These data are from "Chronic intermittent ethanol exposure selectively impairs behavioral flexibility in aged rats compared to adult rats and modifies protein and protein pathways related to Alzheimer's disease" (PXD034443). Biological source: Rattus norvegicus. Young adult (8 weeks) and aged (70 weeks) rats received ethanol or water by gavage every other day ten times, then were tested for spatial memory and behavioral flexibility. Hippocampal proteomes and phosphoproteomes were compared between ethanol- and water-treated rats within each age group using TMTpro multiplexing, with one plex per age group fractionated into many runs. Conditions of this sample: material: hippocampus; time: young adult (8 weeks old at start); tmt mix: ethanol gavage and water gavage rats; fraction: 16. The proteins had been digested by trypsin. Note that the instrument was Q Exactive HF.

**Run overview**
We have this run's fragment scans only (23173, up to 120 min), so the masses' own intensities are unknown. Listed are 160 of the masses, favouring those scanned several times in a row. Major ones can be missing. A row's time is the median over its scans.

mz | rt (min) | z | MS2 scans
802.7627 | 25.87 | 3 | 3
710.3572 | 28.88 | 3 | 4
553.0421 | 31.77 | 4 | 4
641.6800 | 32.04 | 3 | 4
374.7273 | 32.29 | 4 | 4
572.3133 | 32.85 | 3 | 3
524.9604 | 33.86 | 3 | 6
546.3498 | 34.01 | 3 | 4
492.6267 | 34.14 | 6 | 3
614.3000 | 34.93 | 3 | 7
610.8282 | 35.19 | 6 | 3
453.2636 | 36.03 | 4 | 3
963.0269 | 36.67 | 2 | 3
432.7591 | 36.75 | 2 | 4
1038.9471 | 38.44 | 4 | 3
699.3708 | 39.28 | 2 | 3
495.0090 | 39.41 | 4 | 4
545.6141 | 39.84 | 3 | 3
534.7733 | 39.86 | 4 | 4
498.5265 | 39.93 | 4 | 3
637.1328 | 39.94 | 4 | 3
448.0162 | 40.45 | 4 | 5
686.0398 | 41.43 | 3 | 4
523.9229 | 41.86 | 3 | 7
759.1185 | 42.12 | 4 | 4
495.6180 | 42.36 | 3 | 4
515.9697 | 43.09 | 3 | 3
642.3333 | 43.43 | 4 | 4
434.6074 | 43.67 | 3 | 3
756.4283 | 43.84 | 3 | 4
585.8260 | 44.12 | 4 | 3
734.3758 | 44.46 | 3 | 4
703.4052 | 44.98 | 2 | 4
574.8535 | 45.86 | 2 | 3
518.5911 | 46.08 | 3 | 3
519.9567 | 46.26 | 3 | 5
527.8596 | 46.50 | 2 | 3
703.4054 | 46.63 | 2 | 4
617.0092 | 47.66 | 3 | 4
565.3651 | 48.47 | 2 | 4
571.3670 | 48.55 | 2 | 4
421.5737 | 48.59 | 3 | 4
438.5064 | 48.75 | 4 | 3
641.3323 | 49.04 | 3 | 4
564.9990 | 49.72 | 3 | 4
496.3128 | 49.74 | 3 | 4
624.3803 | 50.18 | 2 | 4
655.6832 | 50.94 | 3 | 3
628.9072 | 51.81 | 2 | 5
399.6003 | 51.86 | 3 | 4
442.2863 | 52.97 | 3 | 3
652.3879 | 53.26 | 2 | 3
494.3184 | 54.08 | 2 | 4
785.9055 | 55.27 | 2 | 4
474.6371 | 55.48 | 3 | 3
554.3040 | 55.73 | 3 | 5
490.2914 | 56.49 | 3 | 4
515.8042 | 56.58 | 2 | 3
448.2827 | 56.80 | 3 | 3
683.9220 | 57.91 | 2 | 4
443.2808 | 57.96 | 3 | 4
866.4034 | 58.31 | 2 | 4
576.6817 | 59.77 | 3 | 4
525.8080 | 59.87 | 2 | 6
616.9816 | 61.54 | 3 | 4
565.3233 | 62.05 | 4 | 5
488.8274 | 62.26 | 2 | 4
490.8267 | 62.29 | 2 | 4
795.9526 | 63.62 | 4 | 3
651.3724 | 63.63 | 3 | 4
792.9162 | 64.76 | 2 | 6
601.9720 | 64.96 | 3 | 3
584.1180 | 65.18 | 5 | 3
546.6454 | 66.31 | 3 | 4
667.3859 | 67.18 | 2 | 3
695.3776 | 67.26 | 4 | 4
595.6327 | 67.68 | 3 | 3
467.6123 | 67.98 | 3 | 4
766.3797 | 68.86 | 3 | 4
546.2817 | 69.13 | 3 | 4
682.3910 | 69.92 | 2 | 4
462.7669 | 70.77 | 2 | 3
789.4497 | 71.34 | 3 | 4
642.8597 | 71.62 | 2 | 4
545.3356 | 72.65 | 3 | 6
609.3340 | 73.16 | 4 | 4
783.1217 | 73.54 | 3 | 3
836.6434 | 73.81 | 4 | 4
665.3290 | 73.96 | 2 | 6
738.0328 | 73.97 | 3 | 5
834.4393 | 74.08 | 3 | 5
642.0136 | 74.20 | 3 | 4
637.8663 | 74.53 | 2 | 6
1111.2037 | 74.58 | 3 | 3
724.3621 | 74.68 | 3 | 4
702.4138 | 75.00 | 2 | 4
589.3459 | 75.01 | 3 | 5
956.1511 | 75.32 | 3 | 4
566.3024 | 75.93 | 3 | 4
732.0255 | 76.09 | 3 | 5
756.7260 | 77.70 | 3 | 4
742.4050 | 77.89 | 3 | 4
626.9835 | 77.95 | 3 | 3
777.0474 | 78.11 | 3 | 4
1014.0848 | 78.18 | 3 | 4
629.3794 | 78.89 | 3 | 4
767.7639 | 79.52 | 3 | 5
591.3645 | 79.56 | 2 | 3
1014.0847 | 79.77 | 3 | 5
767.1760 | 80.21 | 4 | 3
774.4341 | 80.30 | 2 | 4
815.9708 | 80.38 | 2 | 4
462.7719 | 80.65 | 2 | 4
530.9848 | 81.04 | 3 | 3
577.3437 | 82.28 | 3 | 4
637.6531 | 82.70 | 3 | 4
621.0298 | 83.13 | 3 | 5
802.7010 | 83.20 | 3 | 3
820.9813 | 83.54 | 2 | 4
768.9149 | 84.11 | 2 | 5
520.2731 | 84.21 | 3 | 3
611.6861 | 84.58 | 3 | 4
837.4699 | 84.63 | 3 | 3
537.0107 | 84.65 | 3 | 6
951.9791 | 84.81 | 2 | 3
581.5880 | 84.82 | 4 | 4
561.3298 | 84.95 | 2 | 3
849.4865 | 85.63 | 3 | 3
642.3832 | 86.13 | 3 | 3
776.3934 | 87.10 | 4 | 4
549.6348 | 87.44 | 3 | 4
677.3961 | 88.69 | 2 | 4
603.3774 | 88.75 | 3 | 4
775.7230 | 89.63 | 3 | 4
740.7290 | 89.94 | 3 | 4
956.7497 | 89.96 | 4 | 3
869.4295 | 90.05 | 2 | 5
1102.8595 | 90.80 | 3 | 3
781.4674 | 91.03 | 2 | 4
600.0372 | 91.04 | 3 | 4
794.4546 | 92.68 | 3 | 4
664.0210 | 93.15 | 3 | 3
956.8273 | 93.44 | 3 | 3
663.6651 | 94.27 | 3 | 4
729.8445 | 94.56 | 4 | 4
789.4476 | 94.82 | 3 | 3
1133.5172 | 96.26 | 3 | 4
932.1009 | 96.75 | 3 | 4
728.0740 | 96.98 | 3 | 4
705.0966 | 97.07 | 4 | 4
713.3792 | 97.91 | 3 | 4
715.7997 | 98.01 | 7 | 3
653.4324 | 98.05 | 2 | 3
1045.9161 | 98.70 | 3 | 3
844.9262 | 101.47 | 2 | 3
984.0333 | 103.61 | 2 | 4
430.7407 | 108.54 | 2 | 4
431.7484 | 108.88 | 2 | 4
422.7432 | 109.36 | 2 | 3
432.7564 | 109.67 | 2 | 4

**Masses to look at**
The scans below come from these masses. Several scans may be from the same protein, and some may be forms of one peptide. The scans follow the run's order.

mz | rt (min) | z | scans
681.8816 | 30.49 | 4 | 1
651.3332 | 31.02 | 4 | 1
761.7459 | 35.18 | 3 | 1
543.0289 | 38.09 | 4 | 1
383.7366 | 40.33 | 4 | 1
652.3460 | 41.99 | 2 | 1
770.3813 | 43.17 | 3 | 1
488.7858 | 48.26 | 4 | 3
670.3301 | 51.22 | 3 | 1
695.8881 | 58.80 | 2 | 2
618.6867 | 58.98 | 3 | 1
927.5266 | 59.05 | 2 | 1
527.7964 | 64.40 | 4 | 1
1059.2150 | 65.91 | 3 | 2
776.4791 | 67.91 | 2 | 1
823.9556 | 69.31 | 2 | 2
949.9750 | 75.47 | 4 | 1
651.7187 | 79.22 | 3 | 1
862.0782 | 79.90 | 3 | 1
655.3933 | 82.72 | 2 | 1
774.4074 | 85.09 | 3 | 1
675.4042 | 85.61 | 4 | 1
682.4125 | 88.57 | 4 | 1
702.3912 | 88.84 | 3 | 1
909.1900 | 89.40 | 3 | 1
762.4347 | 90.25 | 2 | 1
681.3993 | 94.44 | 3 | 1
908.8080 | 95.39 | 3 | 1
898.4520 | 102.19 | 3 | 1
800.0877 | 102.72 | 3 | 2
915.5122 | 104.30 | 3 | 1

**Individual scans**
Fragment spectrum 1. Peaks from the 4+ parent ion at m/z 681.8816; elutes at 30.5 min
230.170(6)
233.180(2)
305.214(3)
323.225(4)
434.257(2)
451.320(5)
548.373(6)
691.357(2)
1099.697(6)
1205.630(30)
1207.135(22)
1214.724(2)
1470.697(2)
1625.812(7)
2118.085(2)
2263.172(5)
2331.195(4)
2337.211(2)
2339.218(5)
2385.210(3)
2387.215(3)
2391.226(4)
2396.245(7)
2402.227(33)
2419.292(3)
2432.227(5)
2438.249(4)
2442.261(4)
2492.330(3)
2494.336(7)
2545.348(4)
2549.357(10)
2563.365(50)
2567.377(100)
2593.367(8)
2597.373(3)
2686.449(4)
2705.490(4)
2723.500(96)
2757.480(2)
Ranked matches:
#1 (+304.21)-EQEEEEK(+304.21)DSEK(+304.21)K(+304.21)	0.90
Identified fragments: tag ion at 305.214, b1 at 434.257, y1 at 451.320, b3 at 691.357, y4 at 1099.697, y5 at 1214.724, b8 at 1625.812

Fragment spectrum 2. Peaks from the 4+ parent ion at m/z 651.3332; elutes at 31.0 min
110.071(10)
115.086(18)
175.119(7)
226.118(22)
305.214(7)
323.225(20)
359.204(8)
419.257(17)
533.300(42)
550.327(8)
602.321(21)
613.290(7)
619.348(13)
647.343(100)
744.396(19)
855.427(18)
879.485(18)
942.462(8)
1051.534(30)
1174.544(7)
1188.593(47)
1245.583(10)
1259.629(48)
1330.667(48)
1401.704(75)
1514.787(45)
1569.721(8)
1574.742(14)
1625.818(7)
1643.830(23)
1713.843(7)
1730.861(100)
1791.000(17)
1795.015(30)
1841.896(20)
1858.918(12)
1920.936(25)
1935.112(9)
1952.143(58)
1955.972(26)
Ranked matches: none found

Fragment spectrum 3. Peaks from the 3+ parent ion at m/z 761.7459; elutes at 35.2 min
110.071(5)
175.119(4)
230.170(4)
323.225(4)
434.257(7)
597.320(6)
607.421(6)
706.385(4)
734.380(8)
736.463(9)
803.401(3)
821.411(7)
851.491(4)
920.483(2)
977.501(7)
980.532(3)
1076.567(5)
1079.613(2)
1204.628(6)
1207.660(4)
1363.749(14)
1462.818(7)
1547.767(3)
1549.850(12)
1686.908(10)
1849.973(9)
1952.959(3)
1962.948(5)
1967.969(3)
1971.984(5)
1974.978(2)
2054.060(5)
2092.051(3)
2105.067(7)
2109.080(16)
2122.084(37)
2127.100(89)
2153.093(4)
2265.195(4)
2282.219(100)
Ranked matches:
#1 (+304.21)-EYHSVGVQVEDEK(+304.21)R	0.99
Identified fragments: imm. H at 110.071, y1 at 175.119, b1 at 434.257, b2 at 597.320, y2 at 607.421, a3 at 706.385, b3 at 734.380, y3 at 736.463, b4-H2O at 803.401, b4 at 821.411, y4 at 851.491, b5 at 920.483, b6 at 977.501, y5 at 980.532, b7 at 1076.567, b8 at 1204.628, y7 at 1207.660, y9 at 1363.749, y10 at 1462.818, b11 at 1547.767, y11 at 1549.850, y12 at 1686.908, y13 at 1849.973

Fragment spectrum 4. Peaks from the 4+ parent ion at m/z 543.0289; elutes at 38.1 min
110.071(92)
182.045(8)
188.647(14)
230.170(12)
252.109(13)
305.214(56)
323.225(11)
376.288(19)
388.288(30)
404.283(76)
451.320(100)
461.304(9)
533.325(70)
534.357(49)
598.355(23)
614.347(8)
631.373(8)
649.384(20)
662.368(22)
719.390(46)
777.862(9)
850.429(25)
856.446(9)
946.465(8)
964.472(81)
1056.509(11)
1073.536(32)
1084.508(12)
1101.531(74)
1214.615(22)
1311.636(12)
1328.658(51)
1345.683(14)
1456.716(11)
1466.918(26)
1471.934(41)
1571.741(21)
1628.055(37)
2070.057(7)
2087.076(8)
Ranked matches:
#1 (+304.21)-VEEGMNHINQDM(+15.99)K(+304.21)	0.99
Identified fragments: imm. H at 110.071, internal NH at 252.109, tag ion at 305.214, a1 at 376.288, b1 at 404.283, y1 at 451.320, b2 at 533.325, y2-CH4SO at 534.357, y2 at 598.355, y3-CH4SO at 649.384, b3 at 662.368, b4 at 719.390, b11-NH3 2+ at 777.862, b5 at 850.429, b6-H2O at 946.465, b6 at 964.472, a7 at 1073.536, b7-NH3 at 1084.508, b7 at 1101.531, b8 at 1214.615, b9-NH3 at 1311.636, b9 at 1328.658, b10 at 1456.716, b11 at 1571.741

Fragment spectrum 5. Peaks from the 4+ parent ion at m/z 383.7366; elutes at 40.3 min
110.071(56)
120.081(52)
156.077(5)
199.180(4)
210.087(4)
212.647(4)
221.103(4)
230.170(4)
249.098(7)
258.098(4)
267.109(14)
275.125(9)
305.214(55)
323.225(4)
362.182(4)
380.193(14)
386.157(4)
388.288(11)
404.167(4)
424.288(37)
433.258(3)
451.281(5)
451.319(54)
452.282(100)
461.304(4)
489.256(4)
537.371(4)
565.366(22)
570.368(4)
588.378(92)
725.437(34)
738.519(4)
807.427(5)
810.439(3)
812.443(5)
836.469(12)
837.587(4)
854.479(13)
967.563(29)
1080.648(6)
Ranked matches:
#1 (+304.21)-FLLEHHK(+304.21)	0.99
Identified fragments: imm. H at 110.071, imm. F at 120.081, internal EH-H2O at 249.098, internal EH at 267.109, internal HH at 275.125, tag ion at 305.214, internal LEH-H2O at 362.182, internal LEH at 380.193, internal EHH-H2O at 386.157, internal EHH at 404.167, a1 at 424.288, y1 at 451.319, b1 at 452.282, a2 at 537.371, b2 at 565.366, y2-H2O at 570.368, y2 at 588.378, y3 at 725.437, y4-H2O at 836.469, y4 at 854.479, y5 at 967.563, y6 at 1080.648

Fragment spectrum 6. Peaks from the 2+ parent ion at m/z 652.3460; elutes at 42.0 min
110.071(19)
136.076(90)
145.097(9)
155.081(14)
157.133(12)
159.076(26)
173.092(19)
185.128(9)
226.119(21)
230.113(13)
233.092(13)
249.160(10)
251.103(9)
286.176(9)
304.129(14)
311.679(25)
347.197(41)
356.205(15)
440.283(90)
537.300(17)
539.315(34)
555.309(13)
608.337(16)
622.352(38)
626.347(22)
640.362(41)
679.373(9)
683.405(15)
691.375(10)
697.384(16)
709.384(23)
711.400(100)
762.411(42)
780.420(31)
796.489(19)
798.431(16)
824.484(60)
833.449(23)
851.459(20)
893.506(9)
Ranked matches: unidentified

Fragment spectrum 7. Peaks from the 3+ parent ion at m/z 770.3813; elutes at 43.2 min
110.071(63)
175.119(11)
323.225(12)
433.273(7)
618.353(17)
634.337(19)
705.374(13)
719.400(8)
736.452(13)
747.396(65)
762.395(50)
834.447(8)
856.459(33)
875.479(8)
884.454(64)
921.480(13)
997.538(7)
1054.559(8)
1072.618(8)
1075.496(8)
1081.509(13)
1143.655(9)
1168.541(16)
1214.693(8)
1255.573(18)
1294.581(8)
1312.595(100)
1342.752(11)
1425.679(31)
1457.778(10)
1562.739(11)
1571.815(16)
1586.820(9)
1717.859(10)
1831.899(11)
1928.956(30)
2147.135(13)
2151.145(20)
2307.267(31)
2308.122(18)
Ranked matches:
#1 (+304.21)-QGQEHIGSSC(+57.02)SFAEQALR	0.99
Identified fragments: imm. H at 110.071, y1 at 175.119, b1 at 433.273, b3 at 618.353, a4 at 719.400, b4 at 747.396, y7 at 834.447, a5 at 856.459, b5 at 884.454, y8 at 921.480, b6 at 997.538, b7 at 1054.559, y9 at 1081.509, y10 at 1168.541, y11 at 1255.573, y12-H2O at 1294.581, y12 at 1312.595, y13 at 1425.679, y14 at 1562.739

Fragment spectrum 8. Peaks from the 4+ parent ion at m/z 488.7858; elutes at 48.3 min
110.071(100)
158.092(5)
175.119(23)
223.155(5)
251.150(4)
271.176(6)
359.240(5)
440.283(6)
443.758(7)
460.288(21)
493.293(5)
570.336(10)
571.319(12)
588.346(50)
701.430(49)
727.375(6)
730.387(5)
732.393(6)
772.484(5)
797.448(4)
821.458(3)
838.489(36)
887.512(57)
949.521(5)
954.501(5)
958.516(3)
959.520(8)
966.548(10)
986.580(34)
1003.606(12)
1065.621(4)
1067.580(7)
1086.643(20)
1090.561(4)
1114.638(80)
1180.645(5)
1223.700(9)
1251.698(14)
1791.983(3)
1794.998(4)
Ranked matches:
#1 (+304.21)-INAGMYILSPAVLQR selected as M+2	0.40
#2 (+304.21)-RPRGDQEPLGPRLR selected as M+1	0.10
More than one peptide fits the precursor and some of the fragments.
Identified fragments for the leading candidate: y1-NH3 at 158.092, y1 at 175.119, b6 at 954.501, b7 at 1067.580

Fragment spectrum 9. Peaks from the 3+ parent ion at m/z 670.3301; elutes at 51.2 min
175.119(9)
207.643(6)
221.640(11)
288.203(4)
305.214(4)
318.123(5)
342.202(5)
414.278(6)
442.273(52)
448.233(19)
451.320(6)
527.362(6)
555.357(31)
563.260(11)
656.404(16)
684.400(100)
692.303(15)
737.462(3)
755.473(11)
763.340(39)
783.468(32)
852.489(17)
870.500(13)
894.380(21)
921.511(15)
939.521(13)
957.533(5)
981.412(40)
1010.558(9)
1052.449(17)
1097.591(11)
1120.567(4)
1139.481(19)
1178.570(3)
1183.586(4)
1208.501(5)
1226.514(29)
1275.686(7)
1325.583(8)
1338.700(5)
Ranked matches:
#1 (+304.21)-HLEVSSASMAEDLC(+57.02)R	0.99
Identified fragments: y1 at 175.119, b1 2+ at 221.640, tag ion at 305.214, y2-NH3 at 318.123, internal LEV at 342.202, a1 at 414.278, b1 at 442.273, y3 at 448.233, a2 at 527.362, b2 at 555.357, y4 at 563.260, a3 at 656.404, b3 at 684.400, y5 at 692.303, a4 at 755.473, y6 at 763.340, b4 at 783.468, b5-H2O at 852.489, b5 at 870.500, y7 at 894.380, b6-H2O at 939.521, b6 at 957.533, y8 at 981.412, b7-H2O at 1010.558, y9 at 1052.449, b8-H2O at 1097.591, y10 at 1139.481, y11-H2O at 1208.501, y11 at 1226.514, y12 at 1325.583

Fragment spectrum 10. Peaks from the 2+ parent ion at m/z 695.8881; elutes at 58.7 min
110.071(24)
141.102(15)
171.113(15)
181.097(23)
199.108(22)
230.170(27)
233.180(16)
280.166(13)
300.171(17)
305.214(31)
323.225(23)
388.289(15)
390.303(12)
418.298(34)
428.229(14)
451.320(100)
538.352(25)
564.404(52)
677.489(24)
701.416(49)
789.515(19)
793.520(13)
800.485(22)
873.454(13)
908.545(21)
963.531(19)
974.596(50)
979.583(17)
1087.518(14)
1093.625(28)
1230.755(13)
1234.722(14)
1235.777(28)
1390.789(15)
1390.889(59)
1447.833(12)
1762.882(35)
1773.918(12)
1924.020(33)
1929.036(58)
Ranked matches:
#1 IWQYVYSK(+304.21)	0.99
Identified fragments: b2 at 300.171, tag ion at 305.214, b3 at 428.229, y1 at 451.320, y2 at 538.352, y3 at 701.416, y4 at 800.485

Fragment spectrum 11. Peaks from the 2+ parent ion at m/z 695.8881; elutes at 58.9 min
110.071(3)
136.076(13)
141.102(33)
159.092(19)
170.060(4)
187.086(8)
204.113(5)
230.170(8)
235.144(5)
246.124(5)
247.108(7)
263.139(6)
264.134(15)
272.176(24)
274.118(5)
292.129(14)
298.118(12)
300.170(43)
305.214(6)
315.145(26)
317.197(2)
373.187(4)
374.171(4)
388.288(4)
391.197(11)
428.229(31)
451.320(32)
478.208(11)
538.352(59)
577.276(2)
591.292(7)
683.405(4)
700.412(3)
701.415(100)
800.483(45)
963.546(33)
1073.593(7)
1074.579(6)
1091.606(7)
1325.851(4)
The same precursor as scan 10 and at about the same time. Shared peaks include scan 10's b2, b3, y1, y2, y3 and y4.
Ranked matches:
#1 IWQYVYSK(+304.21)	0.99
Identified fragments: imm. Y at 136.076, imm. W at 159.092, internal YV-CO at 235.144, internal YV at 263.139, internal QY-CO at 264.134, a2 at 272.176, internal QY at 292.129, b2 at 300.170, tag ion at 305.214, internal WQ at 315.145, internal QYV at 391.197, b3 at 428.229, y1 at 451.320, internal WQY at 478.208, y2 at 538.352, internal WQYV at 577.276, b4 at 591.292, y3-H2O at 683.405, y3 at 701.415, y4 at 800.483, y5 at 963.546, y6-H2O at 1073.593, y6-NH3 at 1074.579, y6 at 1091.606

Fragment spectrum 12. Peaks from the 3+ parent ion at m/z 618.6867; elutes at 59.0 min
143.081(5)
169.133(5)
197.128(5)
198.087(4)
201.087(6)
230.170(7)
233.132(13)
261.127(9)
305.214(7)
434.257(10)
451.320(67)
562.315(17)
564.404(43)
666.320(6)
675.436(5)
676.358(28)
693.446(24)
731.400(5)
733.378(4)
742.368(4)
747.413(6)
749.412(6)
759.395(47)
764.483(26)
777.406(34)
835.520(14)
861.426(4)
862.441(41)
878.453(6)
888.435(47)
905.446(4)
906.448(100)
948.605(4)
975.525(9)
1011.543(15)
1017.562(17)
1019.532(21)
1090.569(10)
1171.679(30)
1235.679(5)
Ranked matches:
#1 (+304.21)-EQNTELAAELK(+304.21)	0.99
Identified fragments: internal AA at 143.081, internal AE at 201.087, tag ion at 305.214, b1 at 434.257, y1 at 451.320, b2 at 562.315, y2 at 564.404, y3-H2O at 675.436, b3 at 676.358, y3 at 693.446, a4 at 749.412, b4-H2O at 759.395, y4 at 764.483, b4 at 777.406, y5 at 835.520, a5 at 878.453, b5-H2O at 888.435, b5 at 906.448, y6 at 948.605, b6 at 1019.532, b7 at 1090.569

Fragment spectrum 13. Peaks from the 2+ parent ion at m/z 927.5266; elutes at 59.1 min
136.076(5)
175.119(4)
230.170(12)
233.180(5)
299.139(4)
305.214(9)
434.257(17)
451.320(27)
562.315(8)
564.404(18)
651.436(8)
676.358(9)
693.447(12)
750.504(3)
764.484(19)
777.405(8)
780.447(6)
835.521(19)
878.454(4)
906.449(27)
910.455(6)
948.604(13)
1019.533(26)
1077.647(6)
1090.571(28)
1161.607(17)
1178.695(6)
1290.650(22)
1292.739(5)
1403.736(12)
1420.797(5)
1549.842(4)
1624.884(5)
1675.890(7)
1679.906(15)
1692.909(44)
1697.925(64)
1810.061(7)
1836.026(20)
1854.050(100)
The same neutral mass as scan 12, in a different charge state and at about the same time. Shared peaks include scan 12's b6, b7, y1, y2, y3, y4, y5 and y6.
Ranked matches:
#1 (+304.21)-EQNTELAAELK(+304.21)	0.99
Identified fragments: tag ion at 305.214, b1 at 434.257, y1 at 451.320, b2 at 562.315, y2 at 564.404, b3 at 676.358, y3 at 693.447, y4 at 764.484, b4 at 777.405, y5 at 835.521, a5 at 878.454, b5 at 906.449, y6 at 948.604, b6 at 1019.533, y7 at 1077.647, b7 at 1090.571, b8 at 1161.607, y8 at 1178.695, b9 at 1290.650, y9 at 1292.739, b10 at 1403.736, y10 at 1420.797, precursor at 1854.050

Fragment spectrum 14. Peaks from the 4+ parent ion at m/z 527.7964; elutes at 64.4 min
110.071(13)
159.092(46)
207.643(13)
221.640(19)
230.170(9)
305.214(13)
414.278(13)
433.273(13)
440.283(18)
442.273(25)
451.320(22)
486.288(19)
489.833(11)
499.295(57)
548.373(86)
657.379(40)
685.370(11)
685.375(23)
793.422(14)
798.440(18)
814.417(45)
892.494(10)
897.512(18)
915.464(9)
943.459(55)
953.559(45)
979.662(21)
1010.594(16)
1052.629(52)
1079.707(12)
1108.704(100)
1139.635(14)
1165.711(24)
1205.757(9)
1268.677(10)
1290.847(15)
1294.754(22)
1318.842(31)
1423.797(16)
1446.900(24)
Ranked matches: no confident match

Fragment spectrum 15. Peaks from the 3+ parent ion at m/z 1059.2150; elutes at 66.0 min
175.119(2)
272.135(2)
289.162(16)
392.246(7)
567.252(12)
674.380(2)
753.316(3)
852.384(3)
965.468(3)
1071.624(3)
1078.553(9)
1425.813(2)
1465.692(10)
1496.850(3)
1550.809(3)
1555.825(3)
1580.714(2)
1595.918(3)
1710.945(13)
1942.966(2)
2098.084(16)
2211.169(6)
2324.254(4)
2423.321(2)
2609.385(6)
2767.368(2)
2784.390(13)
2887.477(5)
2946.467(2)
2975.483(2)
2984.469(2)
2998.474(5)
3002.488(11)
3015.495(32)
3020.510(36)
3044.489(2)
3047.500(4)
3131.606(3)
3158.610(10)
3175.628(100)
Ranked matches:
#1 (+304.21)-SPGQLQRPTGVAVDTNGDIIVADYDNR	0.99
Identified fragments: y1 at 175.119, y2-NH3 at 272.135, y2 at 289.162, b1 at 392.246, y4 at 567.252, b4 at 674.380, y6 at 753.316, y7 at 852.384, y8 at 965.468, b7 at 1071.624, y9 at 1078.553, b11 at 1425.813, y13 at 1465.692, b12 at 1496.850, y14 at 1580.714, b13 at 1595.918, b14 at 1710.945, b18 at 2098.084, b19 at 2211.169, b20 at 2324.254, b21 at 2423.321, b23 at 2609.385, y26-NH3 at 2767.368, y26 at 2784.390, b25 at 2887.477, b26-NH3 at 2984.469, precursor at 3175.628

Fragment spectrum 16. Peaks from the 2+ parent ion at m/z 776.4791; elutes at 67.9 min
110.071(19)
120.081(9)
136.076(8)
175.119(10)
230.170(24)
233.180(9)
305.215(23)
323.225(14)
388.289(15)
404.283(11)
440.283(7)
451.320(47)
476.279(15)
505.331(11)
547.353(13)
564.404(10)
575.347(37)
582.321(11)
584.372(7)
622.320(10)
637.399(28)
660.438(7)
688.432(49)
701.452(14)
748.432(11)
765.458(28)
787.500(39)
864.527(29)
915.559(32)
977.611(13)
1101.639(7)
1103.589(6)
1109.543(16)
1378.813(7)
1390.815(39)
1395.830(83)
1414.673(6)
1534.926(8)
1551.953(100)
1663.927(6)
Ranked matches:
#1 (+304.21)-GNVIVQWK(+304.21)	0.99
Identified fragments: tag ion at 305.215, y1 at 451.320, b2 at 476.279, a3 at 547.353, b3 at 575.347, y2 at 637.399, a4 at 660.438, b4 at 688.432, y3-NH3 at 748.432, y3 at 765.458, b5 at 787.500, y4 at 864.527, b6 at 915.559, y5 at 977.611, b7 at 1101.639, precursor at 1551.953

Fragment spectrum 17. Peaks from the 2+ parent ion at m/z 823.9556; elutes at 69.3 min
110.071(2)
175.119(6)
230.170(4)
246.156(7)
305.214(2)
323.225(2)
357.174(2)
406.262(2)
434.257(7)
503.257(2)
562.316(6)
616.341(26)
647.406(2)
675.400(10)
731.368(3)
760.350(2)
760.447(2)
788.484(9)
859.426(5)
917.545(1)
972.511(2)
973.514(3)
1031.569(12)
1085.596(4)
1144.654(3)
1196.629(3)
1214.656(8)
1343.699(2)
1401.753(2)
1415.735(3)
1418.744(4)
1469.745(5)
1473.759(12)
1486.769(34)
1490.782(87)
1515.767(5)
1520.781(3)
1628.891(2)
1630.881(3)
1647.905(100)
Ranked matches:
#1 (+304.21)-EQLIQDLQEAR	0.99
Identified fragments: y1 at 175.119, y2 at 246.156, tag ion at 305.214, internal IQD at 357.174, a1 at 406.262, b1 at 434.257, y4 at 503.257, b2 at 562.316, y5 at 616.341, a3 at 647.406, b3 at 675.400, y6 at 731.368, b4 at 788.484, y7 at 859.426, y8 at 972.511, b6 at 1031.569, y9 at 1085.596, b7 at 1144.654, y10-NH3 at 1196.629, b9 at 1401.753

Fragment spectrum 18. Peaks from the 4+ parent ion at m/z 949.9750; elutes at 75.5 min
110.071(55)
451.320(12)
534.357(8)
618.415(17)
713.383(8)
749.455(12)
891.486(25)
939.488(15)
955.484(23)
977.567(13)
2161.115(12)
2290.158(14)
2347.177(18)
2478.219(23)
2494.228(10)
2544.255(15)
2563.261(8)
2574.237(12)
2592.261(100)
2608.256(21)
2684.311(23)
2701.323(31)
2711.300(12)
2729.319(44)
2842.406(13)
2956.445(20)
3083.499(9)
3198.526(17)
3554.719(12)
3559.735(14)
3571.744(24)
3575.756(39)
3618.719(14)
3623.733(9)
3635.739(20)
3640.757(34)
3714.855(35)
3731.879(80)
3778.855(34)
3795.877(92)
Compared with scan 4, the neutral mass is about 1627.78 Da heavier. Shared peaks include that scan's y1. Shifted by that mass: that scan's b2 to 2161.115 (b16 here), b3 to 2290.158 (b17 here), b4 to 2347.177 (b18 here), b5 to 2478.219 (b19 here), b6 to 2592.261 (b20 here).
Ranked matches:
#1 (+304.21)-TLVMLDEQGEQLDRVEEGMNHINQDM(+15.99)K(+304.21)	0.98
Identified fragments: imm. H at 110.071, y1 at 451.320, y2-CH4SO at 534.357, b3 at 618.415, y3 at 713.383, b4 at 749.455, y5-CH4SO at 891.486, y5 at 955.484, b6 at 977.567, b16 at 2161.115, b17 at 2290.158, b18 at 2347.177, b19 at 2478.219, b20-H2O at 2574.237, b20 at 2592.261, a21 at 2701.323, b21-H2O at 2711.300, b21 at 2729.319, b22 at 2842.406, b23 at 2956.445

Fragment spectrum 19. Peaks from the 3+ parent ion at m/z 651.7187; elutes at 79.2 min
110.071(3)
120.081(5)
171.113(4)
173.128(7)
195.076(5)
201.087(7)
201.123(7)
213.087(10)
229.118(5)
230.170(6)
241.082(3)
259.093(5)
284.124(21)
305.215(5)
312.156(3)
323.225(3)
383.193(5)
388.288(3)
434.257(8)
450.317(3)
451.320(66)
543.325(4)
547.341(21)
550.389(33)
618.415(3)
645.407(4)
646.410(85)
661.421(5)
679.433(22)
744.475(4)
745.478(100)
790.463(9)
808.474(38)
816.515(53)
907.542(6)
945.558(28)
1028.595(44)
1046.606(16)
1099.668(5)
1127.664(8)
Ranked matches:
#1 (+304.21)-ELVVAETVEEVK(+304.21)	0.99
Identified fragments: internal VA at 171.113, internal TV-CO at 173.128, internal AE at 201.087, internal TV at 201.123, internal VE at 229.118, internal EE-H2O at 241.082, internal EE at 259.093, tag ion at 305.215, b1 at 434.257, y1 at 451.320, b2 at 547.341, y2 at 550.389, a3 at 618.415, b3 at 646.410, y3-H2O at 661.421, y3 at 679.433, b4 at 745.478, y4-H2O at 790.463, y4 at 808.474, b5 at 816.515, y5 at 907.542, b6 at 945.558, b7-H2O at 1028.595, b7 at 1046.606, b8-H2O at 1127.664

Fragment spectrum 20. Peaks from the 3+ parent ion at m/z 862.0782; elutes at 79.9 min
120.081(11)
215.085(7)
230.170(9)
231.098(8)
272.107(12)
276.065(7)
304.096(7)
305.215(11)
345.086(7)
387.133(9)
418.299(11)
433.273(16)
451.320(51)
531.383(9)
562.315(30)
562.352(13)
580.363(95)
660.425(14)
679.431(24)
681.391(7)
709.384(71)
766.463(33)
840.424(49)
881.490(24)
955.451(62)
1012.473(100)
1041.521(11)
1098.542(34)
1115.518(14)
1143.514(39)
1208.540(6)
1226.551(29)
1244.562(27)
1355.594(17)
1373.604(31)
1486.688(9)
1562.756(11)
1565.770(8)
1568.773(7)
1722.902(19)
Ranked matches:
#1 (+304.21)-QEFMDGMTELGC(+57.02)DSVEK(+304.21)	0.99
Identified fragments: imm. F at 120.081, internal TE at 231.098, internal C(+57.02)D at 276.065, internal MDG at 304.096, tag ion at 305.215, b1 at 433.273, y1 at 451.320, b2 at 562.315, y2-H2O at 562.352, y2 at 580.363, y3 at 679.431, a3 at 681.391, b3 at 709.384, y4 at 766.463, b4 at 840.424, y5 at 881.490, b5 at 955.451, b6 at 1012.473, y6 at 1041.521, y7 at 1098.542, a7 at 1115.518, b7 at 1143.514, b8-H2O at 1226.551, b8 at 1244.562, b9-H2O at 1355.594, b9 at 1373.604, b10 at 1486.688

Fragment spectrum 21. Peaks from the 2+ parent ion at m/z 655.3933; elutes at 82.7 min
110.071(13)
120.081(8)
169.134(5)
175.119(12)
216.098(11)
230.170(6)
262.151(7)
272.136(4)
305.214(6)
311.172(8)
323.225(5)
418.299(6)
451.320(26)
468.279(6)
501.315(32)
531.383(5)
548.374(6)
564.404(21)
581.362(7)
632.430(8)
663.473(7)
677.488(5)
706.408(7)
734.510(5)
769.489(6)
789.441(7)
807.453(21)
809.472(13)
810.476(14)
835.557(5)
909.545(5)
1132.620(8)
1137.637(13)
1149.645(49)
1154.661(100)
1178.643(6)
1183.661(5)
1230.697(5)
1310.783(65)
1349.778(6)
Ranked matches:
#1 (+304.21)-YLLDVLNR	0.90
Identified fragments: y1 at 175.119, y2-NH3 at 272.136, tag ion at 305.214, b1 at 468.279, y4 at 501.315, b2 at 581.362, b4 at 809.472

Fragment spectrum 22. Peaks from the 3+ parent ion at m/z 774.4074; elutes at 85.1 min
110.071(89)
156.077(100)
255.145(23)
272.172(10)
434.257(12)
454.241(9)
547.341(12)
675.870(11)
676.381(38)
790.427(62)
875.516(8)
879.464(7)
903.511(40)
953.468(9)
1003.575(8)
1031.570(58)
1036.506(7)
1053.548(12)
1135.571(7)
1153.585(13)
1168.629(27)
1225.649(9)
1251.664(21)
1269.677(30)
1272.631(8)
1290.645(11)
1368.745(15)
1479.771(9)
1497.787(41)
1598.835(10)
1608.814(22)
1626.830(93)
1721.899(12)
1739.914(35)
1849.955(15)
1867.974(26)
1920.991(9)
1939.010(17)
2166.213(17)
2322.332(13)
Ranked matches:
#1 (+304.21)-ELENLQHTVEELQAQVH	0.99
Identified fragments: imm. H at 110.071, y1 at 156.077, y2 at 255.145, b1 at 434.257, y4 at 454.241, b2 at 547.341, b9-H2O 2+ at 675.870, b3 at 676.381, b4 at 790.427, a5 at 875.516, b5 at 903.511, y8 at 953.468, a6 at 1003.575, b6 at 1031.570, y10-H2O at 1135.571, y10 at 1153.585, b7 at 1168.629, b8-H2O at 1251.664, b8 at 1269.677, y11-H2O at 1272.631, y11 at 1290.645, b9 at 1368.745, b10-H2O at 1479.771, b10 at 1497.787, a11 at 1598.835, b11-H2O at 1608.814, b11 at 1626.830, b12-H2O at 1721.899, b12 at 1739.914, b13-H2O at 1849.955, b13 at 1867.974, b14-H2O at 1920.991, b14 at 1939.010

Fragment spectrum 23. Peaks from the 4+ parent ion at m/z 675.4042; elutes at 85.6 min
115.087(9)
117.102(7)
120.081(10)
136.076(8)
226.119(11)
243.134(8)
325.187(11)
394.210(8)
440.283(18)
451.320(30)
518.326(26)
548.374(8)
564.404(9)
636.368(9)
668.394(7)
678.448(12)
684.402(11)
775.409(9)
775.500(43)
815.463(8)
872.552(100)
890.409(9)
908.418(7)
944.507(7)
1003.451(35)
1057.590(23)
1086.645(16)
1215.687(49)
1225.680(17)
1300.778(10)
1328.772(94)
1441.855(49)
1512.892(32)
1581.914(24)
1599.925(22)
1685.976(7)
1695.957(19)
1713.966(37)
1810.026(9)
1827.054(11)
Ranked matches:
#1 (+304.21)-SK(+304.21)FDELIASNLPPNLK(+304.21)	0.99
Identified fragments: imm. F at 120.081, internal EL at 243.134, internal NLP at 325.187, y1 at 451.320, y2 at 564.404, y3 at 678.448, y4 at 775.500, y5 at 872.552, b4 at 1086.645, b5 at 1215.687, a6 at 1300.778, b6 at 1328.772, b7 at 1441.855, b8 at 1512.892, b9-H2O at 1581.914, b9 at 1599.925, a10 at 1685.976, b10-H2O at 1695.957, b10 at 1713.966, b11-NH3 at 1810.026, b11 at 1827.054

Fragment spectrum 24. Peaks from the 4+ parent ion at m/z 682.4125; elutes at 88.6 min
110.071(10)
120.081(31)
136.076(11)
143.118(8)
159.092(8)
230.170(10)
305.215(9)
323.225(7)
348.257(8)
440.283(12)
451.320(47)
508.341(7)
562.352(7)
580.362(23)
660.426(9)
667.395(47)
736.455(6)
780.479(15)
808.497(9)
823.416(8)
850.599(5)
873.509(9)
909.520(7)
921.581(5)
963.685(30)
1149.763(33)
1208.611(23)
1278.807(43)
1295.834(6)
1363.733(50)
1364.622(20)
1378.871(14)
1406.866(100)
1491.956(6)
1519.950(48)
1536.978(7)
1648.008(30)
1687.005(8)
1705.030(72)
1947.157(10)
Ranked matches:
#1 (+304.21)-K(+304.21)LLWEQLQGLELSEK(+304.21)	0.99
Identified fragments: imm. W at 159.092, tag ion at 305.215, y1 at 451.320, y2-H2O at 562.352, y2 at 580.362, y3 at 667.395, y4 at 780.479, b2 at 850.599, y5 at 909.520, b3 at 963.685, b4 at 1149.763, b5 at 1278.807, a6 at 1378.871, b6 at 1406.866, a7 at 1491.956, b7 at 1519.950, b8 at 1648.008, b9-H2O at 1687.005, b9 at 1705.030, b11 at 1947.157

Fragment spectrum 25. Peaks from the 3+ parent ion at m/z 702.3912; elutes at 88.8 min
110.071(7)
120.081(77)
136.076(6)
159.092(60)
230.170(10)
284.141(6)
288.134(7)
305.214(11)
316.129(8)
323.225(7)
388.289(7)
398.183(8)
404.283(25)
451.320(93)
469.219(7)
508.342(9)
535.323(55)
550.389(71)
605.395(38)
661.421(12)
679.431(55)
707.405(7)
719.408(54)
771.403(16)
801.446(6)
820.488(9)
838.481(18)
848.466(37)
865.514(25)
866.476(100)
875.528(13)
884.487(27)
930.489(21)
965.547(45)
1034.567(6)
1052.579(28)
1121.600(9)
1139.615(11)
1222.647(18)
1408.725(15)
Ranked matches:
#1 (+304.21)-VMPSFVSSTWEVK(+304.21)	0.99
Identified fragments: imm. F at 120.081, imm. W at 159.092, internal TW at 288.134, tag ion at 305.214, internal WE at 316.129, b1 at 404.283, y1 at 451.320, b2 at 535.323, y2 at 550.389, y3-H2O at 661.421, y3 at 679.431, b4 at 719.408, a5 at 838.481, b5-H2O at 848.466, y4 at 865.514, b5 at 866.476, b6 at 965.547, b7-H2O at 1034.567, b7 at 1052.579, b8-H2O at 1121.600, b8 at 1139.615, b9-H2O at 1222.647, b10-H2O at 1408.725

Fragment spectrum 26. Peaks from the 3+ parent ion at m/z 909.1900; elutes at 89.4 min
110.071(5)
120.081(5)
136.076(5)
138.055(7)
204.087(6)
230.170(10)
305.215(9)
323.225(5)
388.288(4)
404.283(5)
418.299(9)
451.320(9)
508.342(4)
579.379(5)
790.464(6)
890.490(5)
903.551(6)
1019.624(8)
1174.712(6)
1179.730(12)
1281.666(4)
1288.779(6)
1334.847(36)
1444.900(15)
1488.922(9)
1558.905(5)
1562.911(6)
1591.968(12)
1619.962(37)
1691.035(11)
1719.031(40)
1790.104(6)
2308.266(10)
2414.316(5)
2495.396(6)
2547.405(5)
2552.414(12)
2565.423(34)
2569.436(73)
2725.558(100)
Ranked matches:
#1 (+304.21)-INTQEYLDVLGRPMVLAGK(+304.21)	0.90
Identified fragments: imm. Y at 136.076, tag ion at 305.215, b1 at 418.299, y1 at 451.320, y2 at 508.342, y3 at 579.379, b5 at 890.490, y7 at 1019.624, b8 at 1281.666, y11 at 1444.900, y18 at 2308.266, precursor at 2725.558

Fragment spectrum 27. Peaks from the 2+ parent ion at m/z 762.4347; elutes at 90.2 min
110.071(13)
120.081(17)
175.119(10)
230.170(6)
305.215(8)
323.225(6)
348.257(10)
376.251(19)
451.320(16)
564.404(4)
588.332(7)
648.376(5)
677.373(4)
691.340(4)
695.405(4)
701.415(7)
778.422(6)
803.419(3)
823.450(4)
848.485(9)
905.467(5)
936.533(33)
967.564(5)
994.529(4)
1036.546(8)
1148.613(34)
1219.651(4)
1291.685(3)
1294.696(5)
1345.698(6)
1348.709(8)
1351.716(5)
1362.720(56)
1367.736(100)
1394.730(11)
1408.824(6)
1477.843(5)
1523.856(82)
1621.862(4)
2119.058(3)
Ranked matches:
#1 (+304.21)-APDIFMGVLTR	0.99
Identified fragments: imm. F at 120.081, y1 at 175.119, tag ion at 305.215, a1 at 348.257, b1 at 376.251, b3 at 588.332, b4 at 701.415, y7 at 823.450, b5 at 848.485, y8 at 936.533, b7 at 1036.546, y10 at 1148.613, precursor at 1523.856

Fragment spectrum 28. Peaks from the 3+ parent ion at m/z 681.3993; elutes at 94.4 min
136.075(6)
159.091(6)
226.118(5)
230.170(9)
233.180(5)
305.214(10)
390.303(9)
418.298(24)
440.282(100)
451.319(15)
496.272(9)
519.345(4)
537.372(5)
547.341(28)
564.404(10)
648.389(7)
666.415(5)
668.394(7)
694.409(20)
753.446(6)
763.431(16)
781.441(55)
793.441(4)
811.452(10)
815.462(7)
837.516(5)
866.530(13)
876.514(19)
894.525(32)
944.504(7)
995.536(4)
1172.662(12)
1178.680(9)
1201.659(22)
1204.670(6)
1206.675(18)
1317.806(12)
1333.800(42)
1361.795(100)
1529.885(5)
Ranked matches:
#1 (+304.21)-EITYPSPLSWIK(+304.21)	0.85
Identified fragments: imm. Y at 136.075, imm. W at 159.091, tag ion at 305.214, y1 at 451.319, a2 at 519.345, b2 at 547.341, y2 at 564.404, b3 at 648.389, b4-H2O at 793.441, b4 at 811.452, y4 at 837.516, b6 at 995.536

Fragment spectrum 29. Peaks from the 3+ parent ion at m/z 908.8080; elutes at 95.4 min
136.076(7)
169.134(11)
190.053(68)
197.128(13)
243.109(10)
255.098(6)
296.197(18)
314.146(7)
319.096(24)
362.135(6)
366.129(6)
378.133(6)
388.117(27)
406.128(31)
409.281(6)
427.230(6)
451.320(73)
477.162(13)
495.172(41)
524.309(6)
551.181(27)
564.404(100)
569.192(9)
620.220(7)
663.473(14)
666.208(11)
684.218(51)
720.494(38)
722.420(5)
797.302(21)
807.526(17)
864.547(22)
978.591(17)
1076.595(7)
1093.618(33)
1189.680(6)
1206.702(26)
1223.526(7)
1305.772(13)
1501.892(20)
Ranked matches:
#1 (+42.01)-M(+15.99)ESYDIIANQPVVIDNGSGVIK(+304.21)	0.99
Identified fragments: imm. Y at 136.076, internal PV-CO at 169.134, b1 at 190.053, internal PV at 197.128, internal NQ at 243.109, b2-CH4SO at 255.098, internal PVV at 296.197, internal ANQ at 314.146, b2 at 319.096, internal SYD at 366.129, a3 at 378.133, b3-H2O at 388.117, b3 at 406.128, internal PVVI at 409.281, internal IANQ at 427.230, y1 at 451.320, internal ESYD at 495.172, internal PVVID at 524.309, b4-H2O at 551.181, y2 at 564.404, b4 at 569.192, b5-CH4SO at 620.220, y3 at 663.473, b5-H2O at 666.208, b5 at 684.218, y4 at 720.494, b6 at 797.302, y5 at 807.526, y6 at 864.547, y7 at 978.591, y8-NH3 at 1076.595, y8 at 1093.618, y9-NH3 at 1189.680, y9 at 1206.702, b10 at 1223.526, y10 at 1305.772, y12 at 1501.892

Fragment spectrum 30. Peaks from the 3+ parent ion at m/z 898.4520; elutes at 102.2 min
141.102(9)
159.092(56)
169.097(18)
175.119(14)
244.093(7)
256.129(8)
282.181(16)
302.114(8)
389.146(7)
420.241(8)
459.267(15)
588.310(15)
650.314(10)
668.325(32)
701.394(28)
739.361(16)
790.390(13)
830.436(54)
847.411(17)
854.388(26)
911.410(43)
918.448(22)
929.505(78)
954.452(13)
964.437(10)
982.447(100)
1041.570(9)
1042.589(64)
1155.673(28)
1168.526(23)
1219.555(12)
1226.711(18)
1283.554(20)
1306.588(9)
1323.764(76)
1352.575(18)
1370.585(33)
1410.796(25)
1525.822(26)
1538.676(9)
Ranked matches:
#1 (+304.21)-DTM(+15.99)ADGAWDSPALLVELENAVR	0.99
Identified fragments: internal PA-CO at 141.102, imm. W at 159.092, internal PA at 169.097, y1 at 175.119, internal EN at 244.093, internal SPA at 256.129, internal PAL at 282.181, internal WD at 302.114, internal WDS at 389.146, b1 at 420.241, y4 at 459.267, y5 at 588.310, b3-H2O at 650.314, b3 at 668.325, y6 at 701.394, b4 at 739.361, b5-CH4SO at 790.390, y7 at 830.436, b6-CH4SO at 847.411, b5 at 854.388, b6 at 911.410, b7-CH4SO at 918.448, y8 at 929.505, a7 at 954.452, b7-H2O at 964.437, b7 at 982.447, y9 at 1042.589, y10 at 1155.673, b8 at 1168.526, b9-CH4SO at 1219.555, y11 at 1226.711, b9 at 1283.554, b10-CH4SO at 1306.588, y12 at 1323.764, b10-H2O at 1352.575, b10 at 1370.585, y13 at 1410.796, y14 at 1525.822, b12 at 1538.676

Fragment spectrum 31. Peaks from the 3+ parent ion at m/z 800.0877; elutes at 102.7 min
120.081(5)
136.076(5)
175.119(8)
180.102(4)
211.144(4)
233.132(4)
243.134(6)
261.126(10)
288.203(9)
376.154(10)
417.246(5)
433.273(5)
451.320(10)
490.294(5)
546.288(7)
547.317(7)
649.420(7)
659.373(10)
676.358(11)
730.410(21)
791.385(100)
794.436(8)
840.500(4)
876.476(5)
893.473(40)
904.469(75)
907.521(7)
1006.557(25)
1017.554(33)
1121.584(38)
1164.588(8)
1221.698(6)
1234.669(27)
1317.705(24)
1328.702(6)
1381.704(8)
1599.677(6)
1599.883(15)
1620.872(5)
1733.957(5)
Ranked matches:
#1 (+304.21)-GAGGEDLIM(+15.99)LDIYAIEELR	0.99
Identified fragments: imm. Y at 136.076, y1 at 175.119, internal IM(+15.99)-CO at 233.132, internal IE at 243.134, internal IM(+15.99) at 261.126, y2 at 288.203, internal M(+15.99)LD at 376.154, y3 at 417.246, b2 at 433.273, b3 at 490.294, y4 at 546.288, b4 at 547.317, y5 at 659.373, b5 at 676.358, y6 at 730.410, b6 at 791.385, a7 at 876.476, y7 at 893.473, b7 at 904.469, y8 at 1006.557, b8 at 1017.554, y9 at 1121.584, b9 at 1164.588, y10 at 1234.669, y11-CH4SO at 1317.705, b11-CH4SO at 1328.702, y11 at 1381.704

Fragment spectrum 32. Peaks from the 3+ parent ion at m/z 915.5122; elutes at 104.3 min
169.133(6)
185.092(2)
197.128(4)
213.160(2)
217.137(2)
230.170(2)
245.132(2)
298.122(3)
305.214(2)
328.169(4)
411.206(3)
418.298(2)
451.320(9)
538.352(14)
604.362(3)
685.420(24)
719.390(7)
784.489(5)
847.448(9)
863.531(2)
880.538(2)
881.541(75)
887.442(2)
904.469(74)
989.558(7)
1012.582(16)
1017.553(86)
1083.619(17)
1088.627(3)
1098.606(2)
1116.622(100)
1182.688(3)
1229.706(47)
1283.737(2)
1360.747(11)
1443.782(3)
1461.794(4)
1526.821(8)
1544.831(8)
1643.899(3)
Ranked matches:
#1 (+304.21)-LADDQGLVLMTTVAMPVFSK(+304.21)	0.99
Identified fragments: internal PV-CO at 169.133, internal PV at 197.128, internal LV at 213.160, internal LM-CO at 217.137, internal LM at 245.132, tag ion at 305.214, internal MPV at 328.169, b1 at 418.298, y1 at 451.320, y2 at 538.352, b3 at 604.362, y3 at 685.420, b4 at 719.390, y4 at 784.489, b5 at 847.448, y5-H2O at 863.531, y5 at 881.541, b6-NH3 at 887.442, b6 at 904.469, a7 at 989.558, y6 at 1012.582, b7 at 1017.553, y7 at 1083.619, a8 at 1088.627, b8-H2O at 1098.606, b8 at 1116.622, y8 at 1182.688, b9 at 1229.706, y9 at 1283.737, b10 at 1360.747, b11-H2O at 1443.782, b11 at 1461.794, b12-H2O at 1544.831, b13-H2O at 1643.899

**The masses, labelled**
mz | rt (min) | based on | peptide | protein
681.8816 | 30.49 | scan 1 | (+304.21)-EQEEEEK(+304.21)DSEK(+304.21)K(+304.21) | Ptprg
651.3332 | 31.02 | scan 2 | no label | -
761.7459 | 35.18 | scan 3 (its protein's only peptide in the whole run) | (+304.21)-EYHSVGVQVEDEK(+304.21)R | Dlgap2 (rests on one peptide)
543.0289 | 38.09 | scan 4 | (+304.21)-VEEGMNHINQDM(+15.99)K(+304.21) | Snap25 (or a close relative)
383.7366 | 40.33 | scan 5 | (+304.21)-FLLEHHK(+304.21) | Dcun1d1
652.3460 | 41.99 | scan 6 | no label | -
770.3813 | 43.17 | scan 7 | (+304.21)-QGQEHIGSSC(+57.02)SFAEQALR | Trim3
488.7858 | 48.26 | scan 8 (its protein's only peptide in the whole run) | (+304.21)-INAGMYILSPAVLQR selected as M+2 (only a guess) | Gmppb, if the peptide is right (rests on one peptide)
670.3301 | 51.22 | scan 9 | (+304.21)-HLEVSSASMAEDLC(+57.02)R | Gripap1
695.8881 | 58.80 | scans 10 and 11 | IWQYVYSK(+304.21) | Actr1a
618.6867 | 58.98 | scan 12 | (+304.21)-EQNTELAAELK(+304.21) | Gripap1
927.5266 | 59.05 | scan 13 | (+304.21)-EQNTELAAELK(+304.21) | Gripap1
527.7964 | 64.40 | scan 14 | no label | -
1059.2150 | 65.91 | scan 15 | (+304.21)-SPGQLQRPTGVAVDTNGDIIVADYDNR | Trim3
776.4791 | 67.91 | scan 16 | (+304.21)-GNVIVQWK(+304.21) | Lyst
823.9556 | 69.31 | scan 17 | (+304.21)-EQLIQDLQEAR | Gripap1
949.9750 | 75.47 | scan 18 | (+304.21)-TLVMLDEQGEQLDRVEEGMNHINQDM(+15.99)K(+304.21) | Snap25 (or a close relative)
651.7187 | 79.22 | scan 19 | (+304.21)-ELVVAETVEEVK(+304.21) | Large ribosomal subunit protein mL50 (A0A8I6AF38)
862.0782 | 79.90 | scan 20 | (+304.21)-QEFMDGMTELGC(+57.02)DSVEK(+304.21) | Dcun1d1
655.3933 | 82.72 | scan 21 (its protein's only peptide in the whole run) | (+304.21)-YLLDVLNR | Tubgcp3 (rests on one peptide)
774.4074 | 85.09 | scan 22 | (+304.21)-ELENLQHTVEELQAQVH | Gripap1
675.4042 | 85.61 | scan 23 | (+304.21)-SK(+304.21)FDELIASNLPPNLK(+304.21) | Large ribosomal subunit protein mL50 (A0A8I6AF38)
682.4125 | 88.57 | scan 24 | (+304.21)-K(+304.21)LLWEQLQGLELSEK(+304.21) | a variant or close relative of Gripap1
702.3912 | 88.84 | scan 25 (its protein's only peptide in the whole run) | (+304.21)-VMPSFVSSTWEVK(+304.21) | Mapk4 (rests on one peptide)
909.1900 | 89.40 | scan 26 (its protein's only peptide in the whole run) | (+304.21)-INTQEYLDVLGRPMVLAGK(+304.21) | Cacna2d2 (rests on one peptide)
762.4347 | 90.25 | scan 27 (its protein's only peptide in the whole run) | (+304.21)-APDIFMGVLTR | RCG54201 (A6JBC4) (rests on one peptide)
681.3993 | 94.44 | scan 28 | (+304.21)-EITYPSPLSWIK(+304.21) | Lyst
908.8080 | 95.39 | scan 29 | (+42.01)-M(+15.99)ESYDIIANQPVVIDNGSGVIK(+304.21) | a variant or close relative of Actr1a
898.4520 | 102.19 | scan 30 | (+304.21)-DTM(+15.99)ADGAWDSPALLVELENAVR | Nptxr
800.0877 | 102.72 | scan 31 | (+304.21)-GAGGEDLIM(+15.99)LDIYAIEELR | Aars1
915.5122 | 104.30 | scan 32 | (+304.21)-LADDQGLVLMTTVAMPVFSK(+304.21) | Cacna2d3

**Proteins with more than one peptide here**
- Scans 4 and 18: 2 peptides of Isoform 2 of Synaptosomal-associated protein 25 (Snap25, P60881-2). These scans cover residues 46-72 of its 206 residues. Each could also come from a close relative.
- Scans 5 and 20: 2 peptides of DCN1-like protein (Dcun1d1, A0A8I5ZYZ4). These scans cover residues 135-151 and 214-220 of its 274 residues.
- Scans 7 and 15: 2 peptides of Tripartite motif-containing protein 3 (Trim3, O70277). These scans cover residues 243-260 and 529-555 of its 744 residues.
- Scans 9, 12, 13, 17, 22 and 24: 5 peptides of GRIP1-associated protein 1 (Gripap1, Q9JHZ4) or of its close relatives.
- Scans 10, 11 and 29: 2 peptides of Alpha-centractin (Actr1a, P85515) or of its close relatives.
- Scans 16 and 28: 2 peptides of Lysosomal-trafficking regulator (Lyst, A0A8I6B436). These scans cover residues 722-729 and 3493-3504 of its 3840 residues.
- Scans 19 and 23: 2 peptides of Large ribosomal subunit protein mL50 (ENSRNOG00000068816, A0A8I6AF38). These scans cover residues 70-81 and 174-189 of its 194 residues.